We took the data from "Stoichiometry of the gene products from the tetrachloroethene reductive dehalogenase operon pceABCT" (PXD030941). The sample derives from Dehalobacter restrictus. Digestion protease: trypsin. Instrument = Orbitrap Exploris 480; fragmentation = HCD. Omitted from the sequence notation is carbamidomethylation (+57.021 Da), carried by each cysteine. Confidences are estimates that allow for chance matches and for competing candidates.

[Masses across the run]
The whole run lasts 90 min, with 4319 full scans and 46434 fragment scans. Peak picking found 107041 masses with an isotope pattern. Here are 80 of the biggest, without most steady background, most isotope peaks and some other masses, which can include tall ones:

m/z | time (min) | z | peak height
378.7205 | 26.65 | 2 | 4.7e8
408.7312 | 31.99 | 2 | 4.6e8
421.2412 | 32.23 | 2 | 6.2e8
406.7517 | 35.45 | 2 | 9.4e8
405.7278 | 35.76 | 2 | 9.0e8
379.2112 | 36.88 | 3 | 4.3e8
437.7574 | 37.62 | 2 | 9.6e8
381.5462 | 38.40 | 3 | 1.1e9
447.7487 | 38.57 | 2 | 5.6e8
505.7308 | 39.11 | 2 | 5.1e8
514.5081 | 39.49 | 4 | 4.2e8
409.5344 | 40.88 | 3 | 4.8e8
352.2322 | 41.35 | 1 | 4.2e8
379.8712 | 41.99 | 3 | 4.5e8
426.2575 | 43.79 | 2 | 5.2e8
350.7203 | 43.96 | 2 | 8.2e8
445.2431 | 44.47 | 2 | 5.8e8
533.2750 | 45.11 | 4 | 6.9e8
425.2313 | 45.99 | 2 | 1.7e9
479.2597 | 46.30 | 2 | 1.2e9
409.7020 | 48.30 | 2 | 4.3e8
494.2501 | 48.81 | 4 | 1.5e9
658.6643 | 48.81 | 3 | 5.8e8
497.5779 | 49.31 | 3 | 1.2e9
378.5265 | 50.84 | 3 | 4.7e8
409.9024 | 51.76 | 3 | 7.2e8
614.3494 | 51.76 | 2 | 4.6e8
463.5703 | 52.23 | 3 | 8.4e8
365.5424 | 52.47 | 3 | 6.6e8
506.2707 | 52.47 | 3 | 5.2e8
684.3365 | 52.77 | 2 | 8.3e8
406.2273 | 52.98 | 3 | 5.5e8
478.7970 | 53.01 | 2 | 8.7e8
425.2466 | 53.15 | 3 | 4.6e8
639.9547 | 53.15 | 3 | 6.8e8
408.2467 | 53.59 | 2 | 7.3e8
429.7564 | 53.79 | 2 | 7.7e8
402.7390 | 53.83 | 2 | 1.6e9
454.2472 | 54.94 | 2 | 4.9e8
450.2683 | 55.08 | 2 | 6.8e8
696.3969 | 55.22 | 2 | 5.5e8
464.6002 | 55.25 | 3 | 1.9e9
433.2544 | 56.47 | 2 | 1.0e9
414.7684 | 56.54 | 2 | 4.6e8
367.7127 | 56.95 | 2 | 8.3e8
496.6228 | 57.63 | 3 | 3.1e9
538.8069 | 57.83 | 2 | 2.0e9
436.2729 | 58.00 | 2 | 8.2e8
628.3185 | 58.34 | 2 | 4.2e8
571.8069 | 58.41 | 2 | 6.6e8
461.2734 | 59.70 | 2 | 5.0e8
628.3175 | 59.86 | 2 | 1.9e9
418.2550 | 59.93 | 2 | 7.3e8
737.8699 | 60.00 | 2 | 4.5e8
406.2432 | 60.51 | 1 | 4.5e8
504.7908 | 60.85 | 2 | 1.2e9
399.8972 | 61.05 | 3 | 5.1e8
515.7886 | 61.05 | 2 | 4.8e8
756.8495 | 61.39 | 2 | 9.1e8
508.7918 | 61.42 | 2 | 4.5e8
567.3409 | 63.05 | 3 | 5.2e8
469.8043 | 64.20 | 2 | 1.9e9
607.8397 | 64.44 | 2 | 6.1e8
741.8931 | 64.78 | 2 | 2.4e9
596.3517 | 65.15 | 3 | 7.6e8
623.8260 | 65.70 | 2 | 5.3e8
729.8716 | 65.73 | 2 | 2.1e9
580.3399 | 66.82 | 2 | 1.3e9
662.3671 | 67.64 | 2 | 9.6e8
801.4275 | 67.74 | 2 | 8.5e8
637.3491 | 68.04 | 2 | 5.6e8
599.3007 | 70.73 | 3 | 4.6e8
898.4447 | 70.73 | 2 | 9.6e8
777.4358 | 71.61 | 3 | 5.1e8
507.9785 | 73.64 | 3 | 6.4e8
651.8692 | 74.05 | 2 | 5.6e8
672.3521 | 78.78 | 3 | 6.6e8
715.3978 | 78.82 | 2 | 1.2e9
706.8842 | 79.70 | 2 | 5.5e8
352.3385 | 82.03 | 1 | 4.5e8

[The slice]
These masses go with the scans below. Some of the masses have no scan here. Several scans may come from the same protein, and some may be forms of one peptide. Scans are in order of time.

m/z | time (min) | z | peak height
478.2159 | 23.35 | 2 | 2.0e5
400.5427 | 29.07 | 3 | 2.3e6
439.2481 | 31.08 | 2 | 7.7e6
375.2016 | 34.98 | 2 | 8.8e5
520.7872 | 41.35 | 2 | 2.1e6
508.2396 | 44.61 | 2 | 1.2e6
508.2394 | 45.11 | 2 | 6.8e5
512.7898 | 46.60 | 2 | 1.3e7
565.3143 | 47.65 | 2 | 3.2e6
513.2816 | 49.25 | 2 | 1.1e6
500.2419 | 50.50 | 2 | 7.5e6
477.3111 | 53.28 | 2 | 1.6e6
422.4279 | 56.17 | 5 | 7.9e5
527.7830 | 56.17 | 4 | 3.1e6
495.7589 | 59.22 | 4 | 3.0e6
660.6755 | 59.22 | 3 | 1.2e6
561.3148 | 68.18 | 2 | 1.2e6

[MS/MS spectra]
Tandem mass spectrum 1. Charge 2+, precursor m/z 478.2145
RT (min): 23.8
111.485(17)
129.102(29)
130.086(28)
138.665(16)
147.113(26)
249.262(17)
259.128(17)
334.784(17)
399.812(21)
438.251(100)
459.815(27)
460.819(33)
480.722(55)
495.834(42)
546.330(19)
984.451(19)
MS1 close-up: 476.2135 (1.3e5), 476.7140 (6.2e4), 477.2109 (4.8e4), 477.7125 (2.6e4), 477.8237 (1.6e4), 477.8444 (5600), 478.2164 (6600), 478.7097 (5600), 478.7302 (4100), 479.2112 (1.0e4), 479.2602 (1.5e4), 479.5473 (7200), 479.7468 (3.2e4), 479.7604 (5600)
Peptide matches: not identified

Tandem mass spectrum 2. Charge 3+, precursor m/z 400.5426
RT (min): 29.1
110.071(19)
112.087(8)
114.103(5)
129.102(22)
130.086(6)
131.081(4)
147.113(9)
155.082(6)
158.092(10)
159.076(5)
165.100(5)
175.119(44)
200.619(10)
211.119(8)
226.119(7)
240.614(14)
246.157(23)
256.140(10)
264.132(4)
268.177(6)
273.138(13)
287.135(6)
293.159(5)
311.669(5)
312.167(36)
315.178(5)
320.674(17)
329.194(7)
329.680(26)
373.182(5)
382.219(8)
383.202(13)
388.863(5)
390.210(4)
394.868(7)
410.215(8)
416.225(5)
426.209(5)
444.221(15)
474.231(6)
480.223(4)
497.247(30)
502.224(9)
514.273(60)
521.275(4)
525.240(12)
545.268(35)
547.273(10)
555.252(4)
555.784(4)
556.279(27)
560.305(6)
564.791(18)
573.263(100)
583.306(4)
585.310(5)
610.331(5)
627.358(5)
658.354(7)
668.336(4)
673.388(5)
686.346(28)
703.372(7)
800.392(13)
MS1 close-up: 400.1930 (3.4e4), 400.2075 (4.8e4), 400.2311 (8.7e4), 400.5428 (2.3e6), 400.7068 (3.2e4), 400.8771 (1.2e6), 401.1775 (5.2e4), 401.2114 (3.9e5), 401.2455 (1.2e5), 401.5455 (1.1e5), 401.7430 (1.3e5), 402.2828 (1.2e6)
Peptide matches: unknown

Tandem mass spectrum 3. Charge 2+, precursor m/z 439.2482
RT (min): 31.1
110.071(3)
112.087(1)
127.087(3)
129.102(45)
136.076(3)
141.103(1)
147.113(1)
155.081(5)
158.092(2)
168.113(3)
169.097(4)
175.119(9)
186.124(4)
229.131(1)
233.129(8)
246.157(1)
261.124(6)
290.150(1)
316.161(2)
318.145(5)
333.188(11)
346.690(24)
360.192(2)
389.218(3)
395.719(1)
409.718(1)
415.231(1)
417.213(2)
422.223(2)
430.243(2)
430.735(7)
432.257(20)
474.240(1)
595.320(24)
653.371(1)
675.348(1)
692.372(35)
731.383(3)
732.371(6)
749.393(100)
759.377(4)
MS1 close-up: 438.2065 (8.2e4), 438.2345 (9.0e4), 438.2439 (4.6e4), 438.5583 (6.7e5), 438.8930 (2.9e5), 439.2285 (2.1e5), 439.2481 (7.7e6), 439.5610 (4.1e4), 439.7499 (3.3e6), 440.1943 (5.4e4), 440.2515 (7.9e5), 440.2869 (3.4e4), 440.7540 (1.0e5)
Peptide matches: {"KGPYVSAR": 0.99}
Matched peaks: imm R-NH3 (112.087), internal-GP-CO (127.087), imm Y (136.076), internal-GP (155.081), y1-NH3+ (158.092), b2-H2O+ (168.113), b2-NH3+ (169.097), y1+ (175.119), b2+ (186.124), y2-NH3+ (229.131), internal-PY-CO (233.129), y2+ (246.157), internal-PY (261.124), y3-NH3+ (316.161), internal-GPY (318.145), y3+ (333.188), y6++ (346.690), internal-PYV (360.192), y4-NH3+ (415.231), internal-GPYV (417.213), p-H2O++ (430.243), p-NH3++ (430.735), y4+ (432.257), y5+ (595.320), y6-NH3+ (675.348), y6+ (692.372), y7-H2O+ (731.383), y7-NH3+ (732.371), y7+ (749.393)

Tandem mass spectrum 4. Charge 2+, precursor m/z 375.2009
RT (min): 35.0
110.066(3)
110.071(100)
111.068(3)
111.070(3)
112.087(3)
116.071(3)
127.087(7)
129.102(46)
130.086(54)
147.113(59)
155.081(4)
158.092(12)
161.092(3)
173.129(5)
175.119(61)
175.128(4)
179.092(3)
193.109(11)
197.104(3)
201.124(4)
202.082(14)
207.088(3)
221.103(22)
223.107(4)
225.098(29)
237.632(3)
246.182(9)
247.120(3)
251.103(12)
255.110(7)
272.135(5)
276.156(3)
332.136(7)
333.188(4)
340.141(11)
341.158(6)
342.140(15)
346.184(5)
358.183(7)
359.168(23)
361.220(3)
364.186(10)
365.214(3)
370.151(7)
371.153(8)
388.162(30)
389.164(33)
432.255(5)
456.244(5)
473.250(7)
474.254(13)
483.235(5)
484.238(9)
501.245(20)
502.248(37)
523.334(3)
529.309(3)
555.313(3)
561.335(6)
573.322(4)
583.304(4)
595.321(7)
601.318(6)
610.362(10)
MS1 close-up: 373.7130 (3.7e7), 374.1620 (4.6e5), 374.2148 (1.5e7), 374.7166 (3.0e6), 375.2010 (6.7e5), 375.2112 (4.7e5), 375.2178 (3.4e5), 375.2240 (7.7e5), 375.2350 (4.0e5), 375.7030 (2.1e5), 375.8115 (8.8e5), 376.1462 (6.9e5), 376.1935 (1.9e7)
Peptide matches: {"GPYVSAR": 0.30}
Matched peaks: imm R-NH3 (112.087), a2+ (127.087), b2+ (155.081), y1-NH3+ (158.092), y1+ (175.119), y3+ (333.188), y4+ (432.255), y5+ (595.321)

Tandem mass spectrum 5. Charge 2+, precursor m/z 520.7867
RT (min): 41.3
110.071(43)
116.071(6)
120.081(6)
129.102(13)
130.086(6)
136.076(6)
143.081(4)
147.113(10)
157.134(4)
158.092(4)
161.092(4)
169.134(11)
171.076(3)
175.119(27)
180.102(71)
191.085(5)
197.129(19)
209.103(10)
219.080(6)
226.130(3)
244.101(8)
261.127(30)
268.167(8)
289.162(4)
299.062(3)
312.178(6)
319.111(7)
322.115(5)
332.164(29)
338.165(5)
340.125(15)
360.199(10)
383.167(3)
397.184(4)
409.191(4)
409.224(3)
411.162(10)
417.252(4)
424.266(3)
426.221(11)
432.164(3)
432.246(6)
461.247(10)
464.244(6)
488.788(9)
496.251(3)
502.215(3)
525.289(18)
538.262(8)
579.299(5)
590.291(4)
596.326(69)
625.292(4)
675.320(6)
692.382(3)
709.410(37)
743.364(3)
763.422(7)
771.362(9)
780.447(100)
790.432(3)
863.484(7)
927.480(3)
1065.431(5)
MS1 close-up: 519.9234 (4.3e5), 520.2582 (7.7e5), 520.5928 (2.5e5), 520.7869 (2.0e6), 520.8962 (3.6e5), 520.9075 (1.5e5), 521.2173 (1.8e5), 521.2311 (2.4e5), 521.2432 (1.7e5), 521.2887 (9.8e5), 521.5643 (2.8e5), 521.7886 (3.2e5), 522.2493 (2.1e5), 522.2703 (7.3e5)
Peptide matches: {"LM[Oxidation]AIAVNHR": 0.99}
Matched peaks: imm H (110.071), y1-NH3+ (158.092), y1+ (175.119), internal-M[Oxidation]A-CO (191.085), b2-CH4SO+ (197.129), internal-M[Oxidation]A (219.080), b2+ (261.127), b3-CH4SO+ (268.167), y2+ (312.178), b3+ (332.164), y3-NH3+ (409.191), y3+ (426.221), y8-CH4SO++ (432.246), y8++ (464.244), p-CH4SO++ (488.788), y4+ (525.289), y5-NH3+ (579.299), y5+ (596.326), y6-NH3+ (692.382), y6+ (709.410), y7-NH3+ (763.422), y7+ (780.447), y8-CH4SO+ (863.484), y8+ (927.480)

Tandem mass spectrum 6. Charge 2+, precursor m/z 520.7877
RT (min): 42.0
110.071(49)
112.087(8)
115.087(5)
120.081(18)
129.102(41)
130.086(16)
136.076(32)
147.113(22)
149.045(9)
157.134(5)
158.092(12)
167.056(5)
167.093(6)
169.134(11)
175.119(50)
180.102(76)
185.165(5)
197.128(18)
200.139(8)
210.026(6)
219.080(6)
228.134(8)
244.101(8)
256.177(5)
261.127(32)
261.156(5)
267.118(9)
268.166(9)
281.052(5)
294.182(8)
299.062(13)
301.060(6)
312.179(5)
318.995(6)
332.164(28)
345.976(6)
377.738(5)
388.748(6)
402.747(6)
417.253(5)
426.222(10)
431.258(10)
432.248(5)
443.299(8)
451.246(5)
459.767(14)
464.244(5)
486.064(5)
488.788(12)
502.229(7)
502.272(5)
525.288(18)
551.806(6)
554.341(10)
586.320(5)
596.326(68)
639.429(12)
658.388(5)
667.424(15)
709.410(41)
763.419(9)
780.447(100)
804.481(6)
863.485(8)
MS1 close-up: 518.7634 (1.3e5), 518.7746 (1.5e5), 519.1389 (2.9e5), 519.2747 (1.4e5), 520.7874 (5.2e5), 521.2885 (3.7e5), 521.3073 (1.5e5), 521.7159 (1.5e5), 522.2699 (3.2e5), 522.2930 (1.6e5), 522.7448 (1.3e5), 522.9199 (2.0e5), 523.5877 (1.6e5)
The same precursor as scan 5. Recurring here: scan 5's y1+, y2+, y3+, y4+, y5+, y6+, y7+ and y8++.
Peptide matches: {"LM[Oxidation]AIAVNHR": 0.99}
Matched peaks: imm H (110.071), imm R-NH3 (112.087), y1-NH3+ (158.092), y1+ (175.119), b2-CH4SO+ (197.128), internal-M[Oxidation]A (219.080), b2+ (261.127), b3-CH4SO+ (268.166), y2+ (312.179), b3+ (332.164), y3+ (426.222), y8-CH4SO++ (432.248), y8++ (464.244), p-CH4SO++ (488.788), y4+ (525.288), y5+ (596.326), y6+ (709.410), y7-NH3+ (763.419), y7+ (780.447), y8-CH4SO+ (863.485)

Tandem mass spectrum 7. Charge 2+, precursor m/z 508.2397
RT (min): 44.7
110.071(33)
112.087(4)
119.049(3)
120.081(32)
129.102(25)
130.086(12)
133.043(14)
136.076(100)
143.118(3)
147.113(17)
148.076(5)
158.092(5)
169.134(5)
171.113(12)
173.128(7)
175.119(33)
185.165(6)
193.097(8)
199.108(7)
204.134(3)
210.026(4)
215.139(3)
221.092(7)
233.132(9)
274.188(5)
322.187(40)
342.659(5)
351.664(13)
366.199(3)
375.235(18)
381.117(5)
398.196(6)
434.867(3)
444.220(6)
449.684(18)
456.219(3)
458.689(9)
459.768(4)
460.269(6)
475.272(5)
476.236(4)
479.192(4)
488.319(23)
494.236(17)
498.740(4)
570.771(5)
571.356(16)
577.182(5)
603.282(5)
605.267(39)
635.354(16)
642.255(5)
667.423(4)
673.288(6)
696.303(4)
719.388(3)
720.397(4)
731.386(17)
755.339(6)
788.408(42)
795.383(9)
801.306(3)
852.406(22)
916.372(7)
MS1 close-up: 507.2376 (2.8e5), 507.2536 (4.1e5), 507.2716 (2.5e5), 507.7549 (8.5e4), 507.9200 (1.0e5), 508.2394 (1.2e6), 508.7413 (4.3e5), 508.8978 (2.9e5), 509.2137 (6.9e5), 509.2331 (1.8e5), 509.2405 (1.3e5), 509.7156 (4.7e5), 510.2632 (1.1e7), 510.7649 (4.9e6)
Peptide matches: {"YGCM[Oxidation]ITVR": 0.99}
Matched peaks: imm R-NH3 (112.087), imm C(cam) (133.043), imm Y (136.076), y1-NH3+ (158.092), y1+ (175.119), a2+ (193.097), b2+ (221.092), y2+ (274.188), y6-CH4SO++ (366.199), y3+ (375.235), y6++ (398.196), p-CH4SO++ (476.236), y4+ (488.319), y5-CH4SO+ (571.356), y5+ (635.354), y6-CH4SO+ (731.386), y7-CH4SO+ (788.408), y6+ (795.383), y7+ (852.406)

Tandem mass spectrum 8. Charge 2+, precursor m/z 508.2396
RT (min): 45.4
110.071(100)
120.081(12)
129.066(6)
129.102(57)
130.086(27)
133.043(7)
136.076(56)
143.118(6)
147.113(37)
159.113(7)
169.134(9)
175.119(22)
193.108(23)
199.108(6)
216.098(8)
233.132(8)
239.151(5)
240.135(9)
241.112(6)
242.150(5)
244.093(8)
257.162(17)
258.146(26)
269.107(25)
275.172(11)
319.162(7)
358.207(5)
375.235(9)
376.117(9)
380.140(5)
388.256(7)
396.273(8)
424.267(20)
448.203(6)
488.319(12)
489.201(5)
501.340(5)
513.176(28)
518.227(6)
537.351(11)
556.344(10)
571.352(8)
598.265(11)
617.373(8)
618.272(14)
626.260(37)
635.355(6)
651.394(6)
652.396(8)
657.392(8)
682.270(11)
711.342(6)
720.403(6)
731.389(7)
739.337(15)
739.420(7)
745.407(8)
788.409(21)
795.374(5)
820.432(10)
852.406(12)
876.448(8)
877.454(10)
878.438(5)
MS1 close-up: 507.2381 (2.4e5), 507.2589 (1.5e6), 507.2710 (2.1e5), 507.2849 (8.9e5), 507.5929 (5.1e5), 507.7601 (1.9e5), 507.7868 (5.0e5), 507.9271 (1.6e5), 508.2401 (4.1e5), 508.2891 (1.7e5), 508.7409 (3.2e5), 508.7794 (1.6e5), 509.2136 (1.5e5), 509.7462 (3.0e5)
The same precursor as scan 7. Recurring here: that scan's y1+, y3+, y4+, y5+ and y7+.
Peptide matches: {"YGCM[Oxidation]ITVR": 0.99}
Matched peaks: imm C(cam) (133.043), imm Y (136.076), y1+ (175.119), y2-NH3+ (257.162), y3-NH3+ (358.207), y3+ (375.235), y4+ (488.319), y5-CH4SO+ (571.352), y5+ (635.355), y6-CH4SO+ (731.389), y7-CH4SO+ (788.409), y7+ (852.406)
Apparently also in the isolation window: HMEDLLQK (2+, m/z 507.26): y1+ (147.113), b2+ (269.107), y2+ (275.172), y3+ (388.256), y4+ (501.340), b4+ (513.176), b5+ (626.260), y6+ (745.407), y7+ (876.448)

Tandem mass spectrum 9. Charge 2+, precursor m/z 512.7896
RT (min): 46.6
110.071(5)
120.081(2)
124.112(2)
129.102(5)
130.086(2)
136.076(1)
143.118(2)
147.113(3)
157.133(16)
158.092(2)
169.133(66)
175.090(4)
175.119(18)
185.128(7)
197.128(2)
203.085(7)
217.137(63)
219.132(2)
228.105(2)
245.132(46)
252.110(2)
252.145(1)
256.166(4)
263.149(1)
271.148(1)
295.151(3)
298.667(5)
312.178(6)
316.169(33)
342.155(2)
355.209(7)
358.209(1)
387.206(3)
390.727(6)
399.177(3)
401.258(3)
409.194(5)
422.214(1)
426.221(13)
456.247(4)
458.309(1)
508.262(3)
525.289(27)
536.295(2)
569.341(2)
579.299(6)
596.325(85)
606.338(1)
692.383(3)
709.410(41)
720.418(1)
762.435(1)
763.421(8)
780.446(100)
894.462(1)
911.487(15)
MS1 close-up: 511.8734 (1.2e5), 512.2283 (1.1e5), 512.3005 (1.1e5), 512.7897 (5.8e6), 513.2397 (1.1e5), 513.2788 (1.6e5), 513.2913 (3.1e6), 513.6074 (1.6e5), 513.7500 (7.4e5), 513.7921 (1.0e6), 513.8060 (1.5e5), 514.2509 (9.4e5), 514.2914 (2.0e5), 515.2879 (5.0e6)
Against scan 5, the neutral mass is about 15.99 Da lighter. Shared peaks include that scan's y1+, y2+, y3+, y4+, y5+, y6+ and y7+. Shifted by that mass, divided by the ion's charge: that scan's b2+ to 245.132, b3+ to 316.169, y8+ to 911.487, y8++ to 456.247.
Peptide matches: {"LMAIAVNHR": 0.99}
Matched peaks: imm H (110.071), internal-AI-CO (157.133), y1-NH3+ (158.092), internal-MA-CO (175.090), y1+ (175.119), internal-AI (185.128), internal-MA (203.085), a2+ (217.137), b2+ (245.132), internal-NH (252.110), internal-AIA (256.166), y4++ (263.149), y2-NH3+ (295.151), y5++ (298.667), y2+ (312.178), b3+ (316.169), y6++ (355.209), internal-MAIA (387.206), y7++ (390.727), y3-NH3+ (409.194), internal-AVNH (422.214), y3+ (426.221), y8++ (456.247), y4-NH3+ (508.262), y4+ (525.289), y5-NH3+ (579.299), y5+ (596.325), y6-NH3+ (692.383), y6+ (709.410), y7-NH3+ (763.421), y7+ (780.446), y8-NH3+ (894.462), y8+ (911.487)

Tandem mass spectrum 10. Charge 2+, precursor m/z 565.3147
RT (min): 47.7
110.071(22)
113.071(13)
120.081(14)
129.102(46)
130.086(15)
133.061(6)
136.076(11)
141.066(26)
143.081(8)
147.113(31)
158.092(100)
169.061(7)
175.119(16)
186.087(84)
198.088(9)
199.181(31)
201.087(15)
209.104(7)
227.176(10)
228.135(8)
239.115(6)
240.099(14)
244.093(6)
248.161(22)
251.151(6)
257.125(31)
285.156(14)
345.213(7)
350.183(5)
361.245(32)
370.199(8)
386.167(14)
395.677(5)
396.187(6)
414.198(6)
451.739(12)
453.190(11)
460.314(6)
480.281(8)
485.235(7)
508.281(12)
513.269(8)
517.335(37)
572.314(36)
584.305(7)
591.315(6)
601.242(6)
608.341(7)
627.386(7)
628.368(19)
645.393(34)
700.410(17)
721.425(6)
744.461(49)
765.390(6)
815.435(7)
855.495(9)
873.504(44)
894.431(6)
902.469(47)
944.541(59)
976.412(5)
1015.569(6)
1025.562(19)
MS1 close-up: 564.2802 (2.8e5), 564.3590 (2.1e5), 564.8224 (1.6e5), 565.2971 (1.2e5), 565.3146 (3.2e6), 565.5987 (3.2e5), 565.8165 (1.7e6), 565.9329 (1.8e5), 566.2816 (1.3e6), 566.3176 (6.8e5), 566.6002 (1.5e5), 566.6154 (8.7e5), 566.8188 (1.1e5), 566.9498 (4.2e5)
Peptide matches: {"NAAEVQGVLTK": 0.99}
Matched peaks: y1-H2O+ (129.102), y1-NH3+ (130.086), internal-AA (143.081), y1+ (147.113), a2+ (158.092), b2-NH3+ (169.061), b2+ (186.087), internal-AE (201.087), internal-VQ (228.135), b3-H2O+ (239.115), b3-NH3+ (240.099), y2+ (248.161), b3+ (257.125), internal-VQG (285.156), y3+ (361.245), b4+ (386.167), internal-EVQG (414.198), y4+ (460.314), b5+ (485.235), y5+ (517.335), y6-H2O+ (627.386), y6-NH3+ (628.368), y6+ (645.393), y7+ (744.461), y8-H2O+ (855.495), y8+ (873.504), y9+ (944.541), y10+ (1015.569)
Apparently also in the isolation window: HIHASEDDALQYGIK (3+, m/z 566.28): b2+ (251.151), y4+ (480.281), y5+ (608.341), y6+ (721.425), b9+ (976.412)

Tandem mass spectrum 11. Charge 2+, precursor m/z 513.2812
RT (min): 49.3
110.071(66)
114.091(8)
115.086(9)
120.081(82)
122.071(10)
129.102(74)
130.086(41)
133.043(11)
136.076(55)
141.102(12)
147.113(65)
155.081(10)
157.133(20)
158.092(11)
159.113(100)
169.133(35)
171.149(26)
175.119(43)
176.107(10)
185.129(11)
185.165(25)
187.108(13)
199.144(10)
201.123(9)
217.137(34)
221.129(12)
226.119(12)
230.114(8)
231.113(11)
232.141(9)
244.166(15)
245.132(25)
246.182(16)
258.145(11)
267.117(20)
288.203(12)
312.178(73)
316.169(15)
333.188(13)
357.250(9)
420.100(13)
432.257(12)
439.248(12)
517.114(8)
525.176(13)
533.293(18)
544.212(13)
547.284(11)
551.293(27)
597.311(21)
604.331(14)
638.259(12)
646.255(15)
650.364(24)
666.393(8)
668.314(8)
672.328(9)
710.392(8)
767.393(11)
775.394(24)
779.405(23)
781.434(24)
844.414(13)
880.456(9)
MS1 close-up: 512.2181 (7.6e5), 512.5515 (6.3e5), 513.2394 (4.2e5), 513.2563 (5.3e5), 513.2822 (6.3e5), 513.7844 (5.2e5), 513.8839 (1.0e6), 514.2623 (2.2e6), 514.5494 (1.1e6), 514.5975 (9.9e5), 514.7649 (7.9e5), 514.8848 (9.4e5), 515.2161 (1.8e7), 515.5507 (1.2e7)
Relative to scan 9, this peptide measures about 0.98 Da heavier. The peaks in common include scan 9's b2+, b3+, y1+ and y2+. Moved by the same mass: that scan's y5+ to 597.311, y6+ to 710.392, y7+ to 781.434.
Peptide matches: {"LMAIAVN[Deamidated]HR": 0.98}
Matched peaks: imm H (110.071), y1-NH3+ (158.092), y1+ (175.119), a2+ (217.137), b2+ (245.132), y2+ (312.178), b3+ (316.169), y5+ (597.311), y6+ (710.392), y7+ (781.434)

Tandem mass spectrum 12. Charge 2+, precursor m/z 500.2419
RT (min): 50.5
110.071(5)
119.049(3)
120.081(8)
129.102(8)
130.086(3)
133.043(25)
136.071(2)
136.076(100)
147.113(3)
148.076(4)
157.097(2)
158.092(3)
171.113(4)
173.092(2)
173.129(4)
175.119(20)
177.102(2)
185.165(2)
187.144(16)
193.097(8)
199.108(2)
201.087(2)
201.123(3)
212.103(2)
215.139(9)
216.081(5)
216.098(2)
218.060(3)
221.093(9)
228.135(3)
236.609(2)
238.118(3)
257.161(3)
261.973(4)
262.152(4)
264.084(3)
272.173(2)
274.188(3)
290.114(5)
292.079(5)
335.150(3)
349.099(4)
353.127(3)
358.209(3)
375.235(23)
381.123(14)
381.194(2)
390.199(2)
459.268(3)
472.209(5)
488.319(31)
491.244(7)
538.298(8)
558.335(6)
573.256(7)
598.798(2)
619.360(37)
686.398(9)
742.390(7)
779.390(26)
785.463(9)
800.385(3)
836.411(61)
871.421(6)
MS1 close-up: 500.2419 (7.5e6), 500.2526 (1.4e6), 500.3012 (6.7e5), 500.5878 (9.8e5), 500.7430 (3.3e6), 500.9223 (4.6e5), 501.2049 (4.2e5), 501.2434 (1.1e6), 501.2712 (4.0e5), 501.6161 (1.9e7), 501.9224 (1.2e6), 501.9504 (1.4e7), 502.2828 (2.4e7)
Compared with scan 8, this peptide measures about 16.00 Da lighter. The peaks in common include scan 8's y1+, y3+ and y4+. Shifted by that mass: that scan's y5+ to 619.360, y7+ to 836.411.
Peptide matches: {"YGCMITVR": 0.99}
Matched peaks: imm C(cam) (133.043), imm Y (136.076), y1-NH3+ (158.092), internal-TV-CO (173.129), y1+ (175.119), internal-IT-CO (187.144), a2+ (193.097), internal-TV (201.123), internal-IT (215.139), internal-GC (218.060), b2+ (221.093), y2-NH3+ (257.161), internal-CM-CO (264.084), y2+ (274.188), internal-CM (292.079), internal-GCM (349.099), a3+ (353.127), y3-NH3+ (358.209), y3+ (375.235), b3+ (381.123), y6-H2O++ (381.194), y6++ (390.199), y4+ (488.319), y5+ (619.360), y6+ (779.390), y7+ (836.411)
Apparently also in the isolation window: TPSQTLANLTHCR (3+, m/z 500.25): b2+ (199.108), y2+ (335.150), y3+ (472.209), y4+ (573.256), y6+ (800.385), y7+ (871.421)

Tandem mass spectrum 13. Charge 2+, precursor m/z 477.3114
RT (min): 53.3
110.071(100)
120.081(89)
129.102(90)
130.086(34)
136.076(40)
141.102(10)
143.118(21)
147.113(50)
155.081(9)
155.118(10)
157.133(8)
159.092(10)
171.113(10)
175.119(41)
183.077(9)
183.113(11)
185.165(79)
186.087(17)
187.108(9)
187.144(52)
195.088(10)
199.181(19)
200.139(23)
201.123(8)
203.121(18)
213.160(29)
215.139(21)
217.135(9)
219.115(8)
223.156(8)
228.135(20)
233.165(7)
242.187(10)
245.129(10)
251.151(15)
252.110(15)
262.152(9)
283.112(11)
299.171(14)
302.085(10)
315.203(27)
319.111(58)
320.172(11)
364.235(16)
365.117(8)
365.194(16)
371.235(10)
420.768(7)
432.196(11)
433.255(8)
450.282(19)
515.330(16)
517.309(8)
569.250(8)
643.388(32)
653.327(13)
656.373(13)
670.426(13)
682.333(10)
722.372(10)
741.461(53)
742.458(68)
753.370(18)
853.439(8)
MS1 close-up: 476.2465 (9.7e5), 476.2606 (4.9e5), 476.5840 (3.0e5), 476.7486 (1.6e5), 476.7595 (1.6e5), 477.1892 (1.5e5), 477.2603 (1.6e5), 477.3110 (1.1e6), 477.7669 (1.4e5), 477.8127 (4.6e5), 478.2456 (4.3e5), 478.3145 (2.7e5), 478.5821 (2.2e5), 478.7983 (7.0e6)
Peptide matches: {"LVANLKPAK": 0.50, "IVANLKPAK": 0.50}
I/L variants: identical fragment masses.
Matched peaks under the best match: y1-H2O+ (129.102), y1-NH3+ (130.086), y1+ (147.113), a2+ (185.165), y2-H2O+ (200.139), y2-NH3+ (201.123), b2+ (213.160), internal-ANL (299.171), y3+ (315.203), y7++ (371.235), y8++ (420.768), y6+ (670.426), y7+ (741.461)

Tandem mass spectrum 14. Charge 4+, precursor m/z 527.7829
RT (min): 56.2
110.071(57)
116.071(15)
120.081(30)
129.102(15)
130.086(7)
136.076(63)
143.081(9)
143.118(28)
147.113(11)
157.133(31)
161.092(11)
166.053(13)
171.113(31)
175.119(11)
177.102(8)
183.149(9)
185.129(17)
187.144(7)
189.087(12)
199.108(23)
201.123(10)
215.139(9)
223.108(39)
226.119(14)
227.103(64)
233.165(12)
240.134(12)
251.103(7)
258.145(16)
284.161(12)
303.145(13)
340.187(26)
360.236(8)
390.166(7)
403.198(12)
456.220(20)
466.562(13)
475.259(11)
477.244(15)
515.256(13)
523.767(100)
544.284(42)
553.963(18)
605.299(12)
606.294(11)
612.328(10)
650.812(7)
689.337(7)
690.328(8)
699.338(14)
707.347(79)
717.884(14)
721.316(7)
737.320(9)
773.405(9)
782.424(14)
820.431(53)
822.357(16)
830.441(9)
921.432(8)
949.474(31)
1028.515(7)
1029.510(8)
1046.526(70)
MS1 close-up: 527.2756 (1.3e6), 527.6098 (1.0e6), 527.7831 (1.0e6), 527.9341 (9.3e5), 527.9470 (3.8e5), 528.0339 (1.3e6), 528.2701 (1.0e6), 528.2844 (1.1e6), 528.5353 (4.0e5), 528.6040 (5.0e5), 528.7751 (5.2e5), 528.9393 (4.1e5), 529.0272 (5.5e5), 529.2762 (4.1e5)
Peptide matches: {"STIFPQMIGHTIAVHDGRK": 0.90}
Matched peaks: imm H (110.071), imm F (120.081), y1-H2O+ (129.102), y1-NH3+ (130.086), y1+ (147.113), a2+ (161.092), b2+ (189.087), b3-H2O+ (284.161), y3+ (360.236), y4+ (475.259), y15+++ (553.963), y13++ (717.884), y14-NH3++ (773.405), y7+ (782.424), y15++ (830.441)

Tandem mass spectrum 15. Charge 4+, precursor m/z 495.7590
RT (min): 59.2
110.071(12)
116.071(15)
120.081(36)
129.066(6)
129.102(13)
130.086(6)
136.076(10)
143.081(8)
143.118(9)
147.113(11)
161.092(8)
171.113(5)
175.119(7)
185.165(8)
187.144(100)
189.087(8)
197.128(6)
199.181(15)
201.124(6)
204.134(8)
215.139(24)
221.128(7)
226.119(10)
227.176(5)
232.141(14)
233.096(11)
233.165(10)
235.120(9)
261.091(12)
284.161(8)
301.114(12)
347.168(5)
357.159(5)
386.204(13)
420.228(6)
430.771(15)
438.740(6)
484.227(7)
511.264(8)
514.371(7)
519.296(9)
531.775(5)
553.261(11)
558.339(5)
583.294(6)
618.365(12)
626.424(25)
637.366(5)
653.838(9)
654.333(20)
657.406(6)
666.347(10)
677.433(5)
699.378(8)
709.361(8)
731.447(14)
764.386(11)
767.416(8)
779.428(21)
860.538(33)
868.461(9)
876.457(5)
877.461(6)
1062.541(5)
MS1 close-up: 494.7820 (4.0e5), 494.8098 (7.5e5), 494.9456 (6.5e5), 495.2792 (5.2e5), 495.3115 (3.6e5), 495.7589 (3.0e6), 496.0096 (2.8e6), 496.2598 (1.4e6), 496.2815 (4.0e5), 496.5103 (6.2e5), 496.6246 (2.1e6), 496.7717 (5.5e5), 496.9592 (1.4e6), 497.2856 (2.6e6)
Against scan 14, the neutral mass is about 128.10 Da lighter. Recurring here: scan 14's b2+. Moved by the same mass, divided by the ion's charge: that scan's y3+ to 232.141 (y2+ here), y4+ to 347.168 (y3+ here), y7+ to 654.333 (y6+ here), y13++ to 653.838 (y12++ here), y15+++ to 511.264 (y14+++ here).
Peptide matches: {"STIFPQMIGHTIAVHDGR": 0.99}
Matched peaks: imm H (110.071), imm F (120.081), a2+ (161.092), y1+ (175.119), b2+ (189.087), y2+ (232.141), b3-H2O+ (284.161), y3+ (347.168), internal-PQM (357.159), y4+ (484.227), y14+++ (511.264), y10++ (531.775), y5+ (583.294), y12++ (653.838), y6+ (654.333), y13-NH3++ (709.361), y7+ (767.416), y8+ (868.461), y10+ (1062.541)

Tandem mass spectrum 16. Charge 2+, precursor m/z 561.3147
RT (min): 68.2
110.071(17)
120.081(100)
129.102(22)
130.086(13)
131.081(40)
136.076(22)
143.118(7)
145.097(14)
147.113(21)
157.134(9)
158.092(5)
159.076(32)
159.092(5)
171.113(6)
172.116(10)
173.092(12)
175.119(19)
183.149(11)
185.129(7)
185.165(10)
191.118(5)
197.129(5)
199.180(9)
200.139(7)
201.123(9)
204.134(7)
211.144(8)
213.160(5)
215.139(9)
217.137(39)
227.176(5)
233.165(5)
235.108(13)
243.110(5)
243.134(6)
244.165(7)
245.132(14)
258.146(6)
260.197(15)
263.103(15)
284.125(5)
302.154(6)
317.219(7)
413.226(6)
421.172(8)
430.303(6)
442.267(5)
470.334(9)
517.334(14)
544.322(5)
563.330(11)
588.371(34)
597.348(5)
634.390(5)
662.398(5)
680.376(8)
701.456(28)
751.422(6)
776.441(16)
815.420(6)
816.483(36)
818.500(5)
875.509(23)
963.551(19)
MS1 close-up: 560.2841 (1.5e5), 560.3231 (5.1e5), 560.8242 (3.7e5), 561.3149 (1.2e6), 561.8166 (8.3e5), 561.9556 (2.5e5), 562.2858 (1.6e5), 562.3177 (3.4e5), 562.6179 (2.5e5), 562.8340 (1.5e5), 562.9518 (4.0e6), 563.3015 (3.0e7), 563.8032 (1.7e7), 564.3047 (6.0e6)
Peptide matches: {"SAFDIASGLLK": 0.99}
Matched peaks: imm F (120.081), y1-H2O+ (129.102), y1-NH3+ (130.086), a2+ (131.081), internal-GL-CO (143.118), y1+ (147.113), internal-IA-CO (157.134), b2+ (159.076), internal-GL (171.113), internal-IA (185.129), internal-LL-CO (199.180), internal-LL (227.176), internal-FD-CO (235.108), internal-SGL (258.146), y2+ (260.197), internal-FD (263.103), b4+ (421.172), y4+ (430.303), y5+ (517.334), y6+ (588.371), y7+ (701.456), y8+ (816.483), y9+ (963.551)
Apparently also in the isolation window: AGNAALEELAM[Oxidation]ALHTR (3+, m/z 561.95): y1+ (175.119), b3+ (243.110), y3+ (413.226), y5+ (597.348), y7+ (815.420)

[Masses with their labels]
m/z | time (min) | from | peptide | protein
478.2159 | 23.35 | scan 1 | no label | -
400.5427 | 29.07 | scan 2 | no label | -
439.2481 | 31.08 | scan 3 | KGPYVSAR | rpsS
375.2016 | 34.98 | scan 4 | GPYVSAR (only a guess) | rpsS, if the peptide is right
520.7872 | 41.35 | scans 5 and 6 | LM[Oxidation]AIAVNHR | Iron-only hydrogenase system regulator (A0A857DFF2)
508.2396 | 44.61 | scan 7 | YGCM[Oxidation]ITVR | Iron-only hydrogenase system regulator (A0A857DFF2)
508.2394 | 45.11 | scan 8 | YGCM[Oxidation]ITVR | Iron-only hydrogenase system regulator (A0A857DFF2)
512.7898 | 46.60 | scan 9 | LMAIAVNHR | Iron-only hydrogenase system regulator (A0A857DFF2)
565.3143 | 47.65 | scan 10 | NAAEVQGVLTK | Iron-only hydrogenase system regulator (A0A857DFF2)
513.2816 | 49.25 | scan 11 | LMAIAVN[Deamidated]HR | Iron-only hydrogenase system regulator (A0A857DFF2)
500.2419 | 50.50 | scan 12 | YGCMITVR | Iron-only hydrogenase system regulator (A0A857DFF2)
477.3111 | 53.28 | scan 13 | LVANLKPAK (I or L uncertain) | -
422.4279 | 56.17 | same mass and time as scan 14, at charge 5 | STIFPQMIGHTIAVHDGRK | rpsS
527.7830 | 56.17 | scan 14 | STIFPQMIGHTIAVHDGRK | rpsS
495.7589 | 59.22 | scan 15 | STIFPQMIGHTIAVHDGR | rpsS
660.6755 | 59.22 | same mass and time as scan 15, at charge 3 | STIFPQMIGHTIAVHDGR | rpsS
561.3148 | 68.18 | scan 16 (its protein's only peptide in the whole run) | SAFDIASGLLK | Radical SAM protein (A0A857DF21) (rests on one peptide)

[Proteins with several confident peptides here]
- Scans 3, 14 and 15: 3 peptides of Small ribosomal subunit protein uS19 (rpsS, A0A857DG82). These scans cover residues 7-14 and 38-56 of its 93 residues. Scan 4 may belong here too.
- Scans 5, 6, 7, 8, 9, 10, 11 and 12: 3 peptides of Iron-only hydrogenase system regulator (GQ588_04800, A0A857DFF2). These scans cover residues 6-14 and 17-35 of its 85 residues.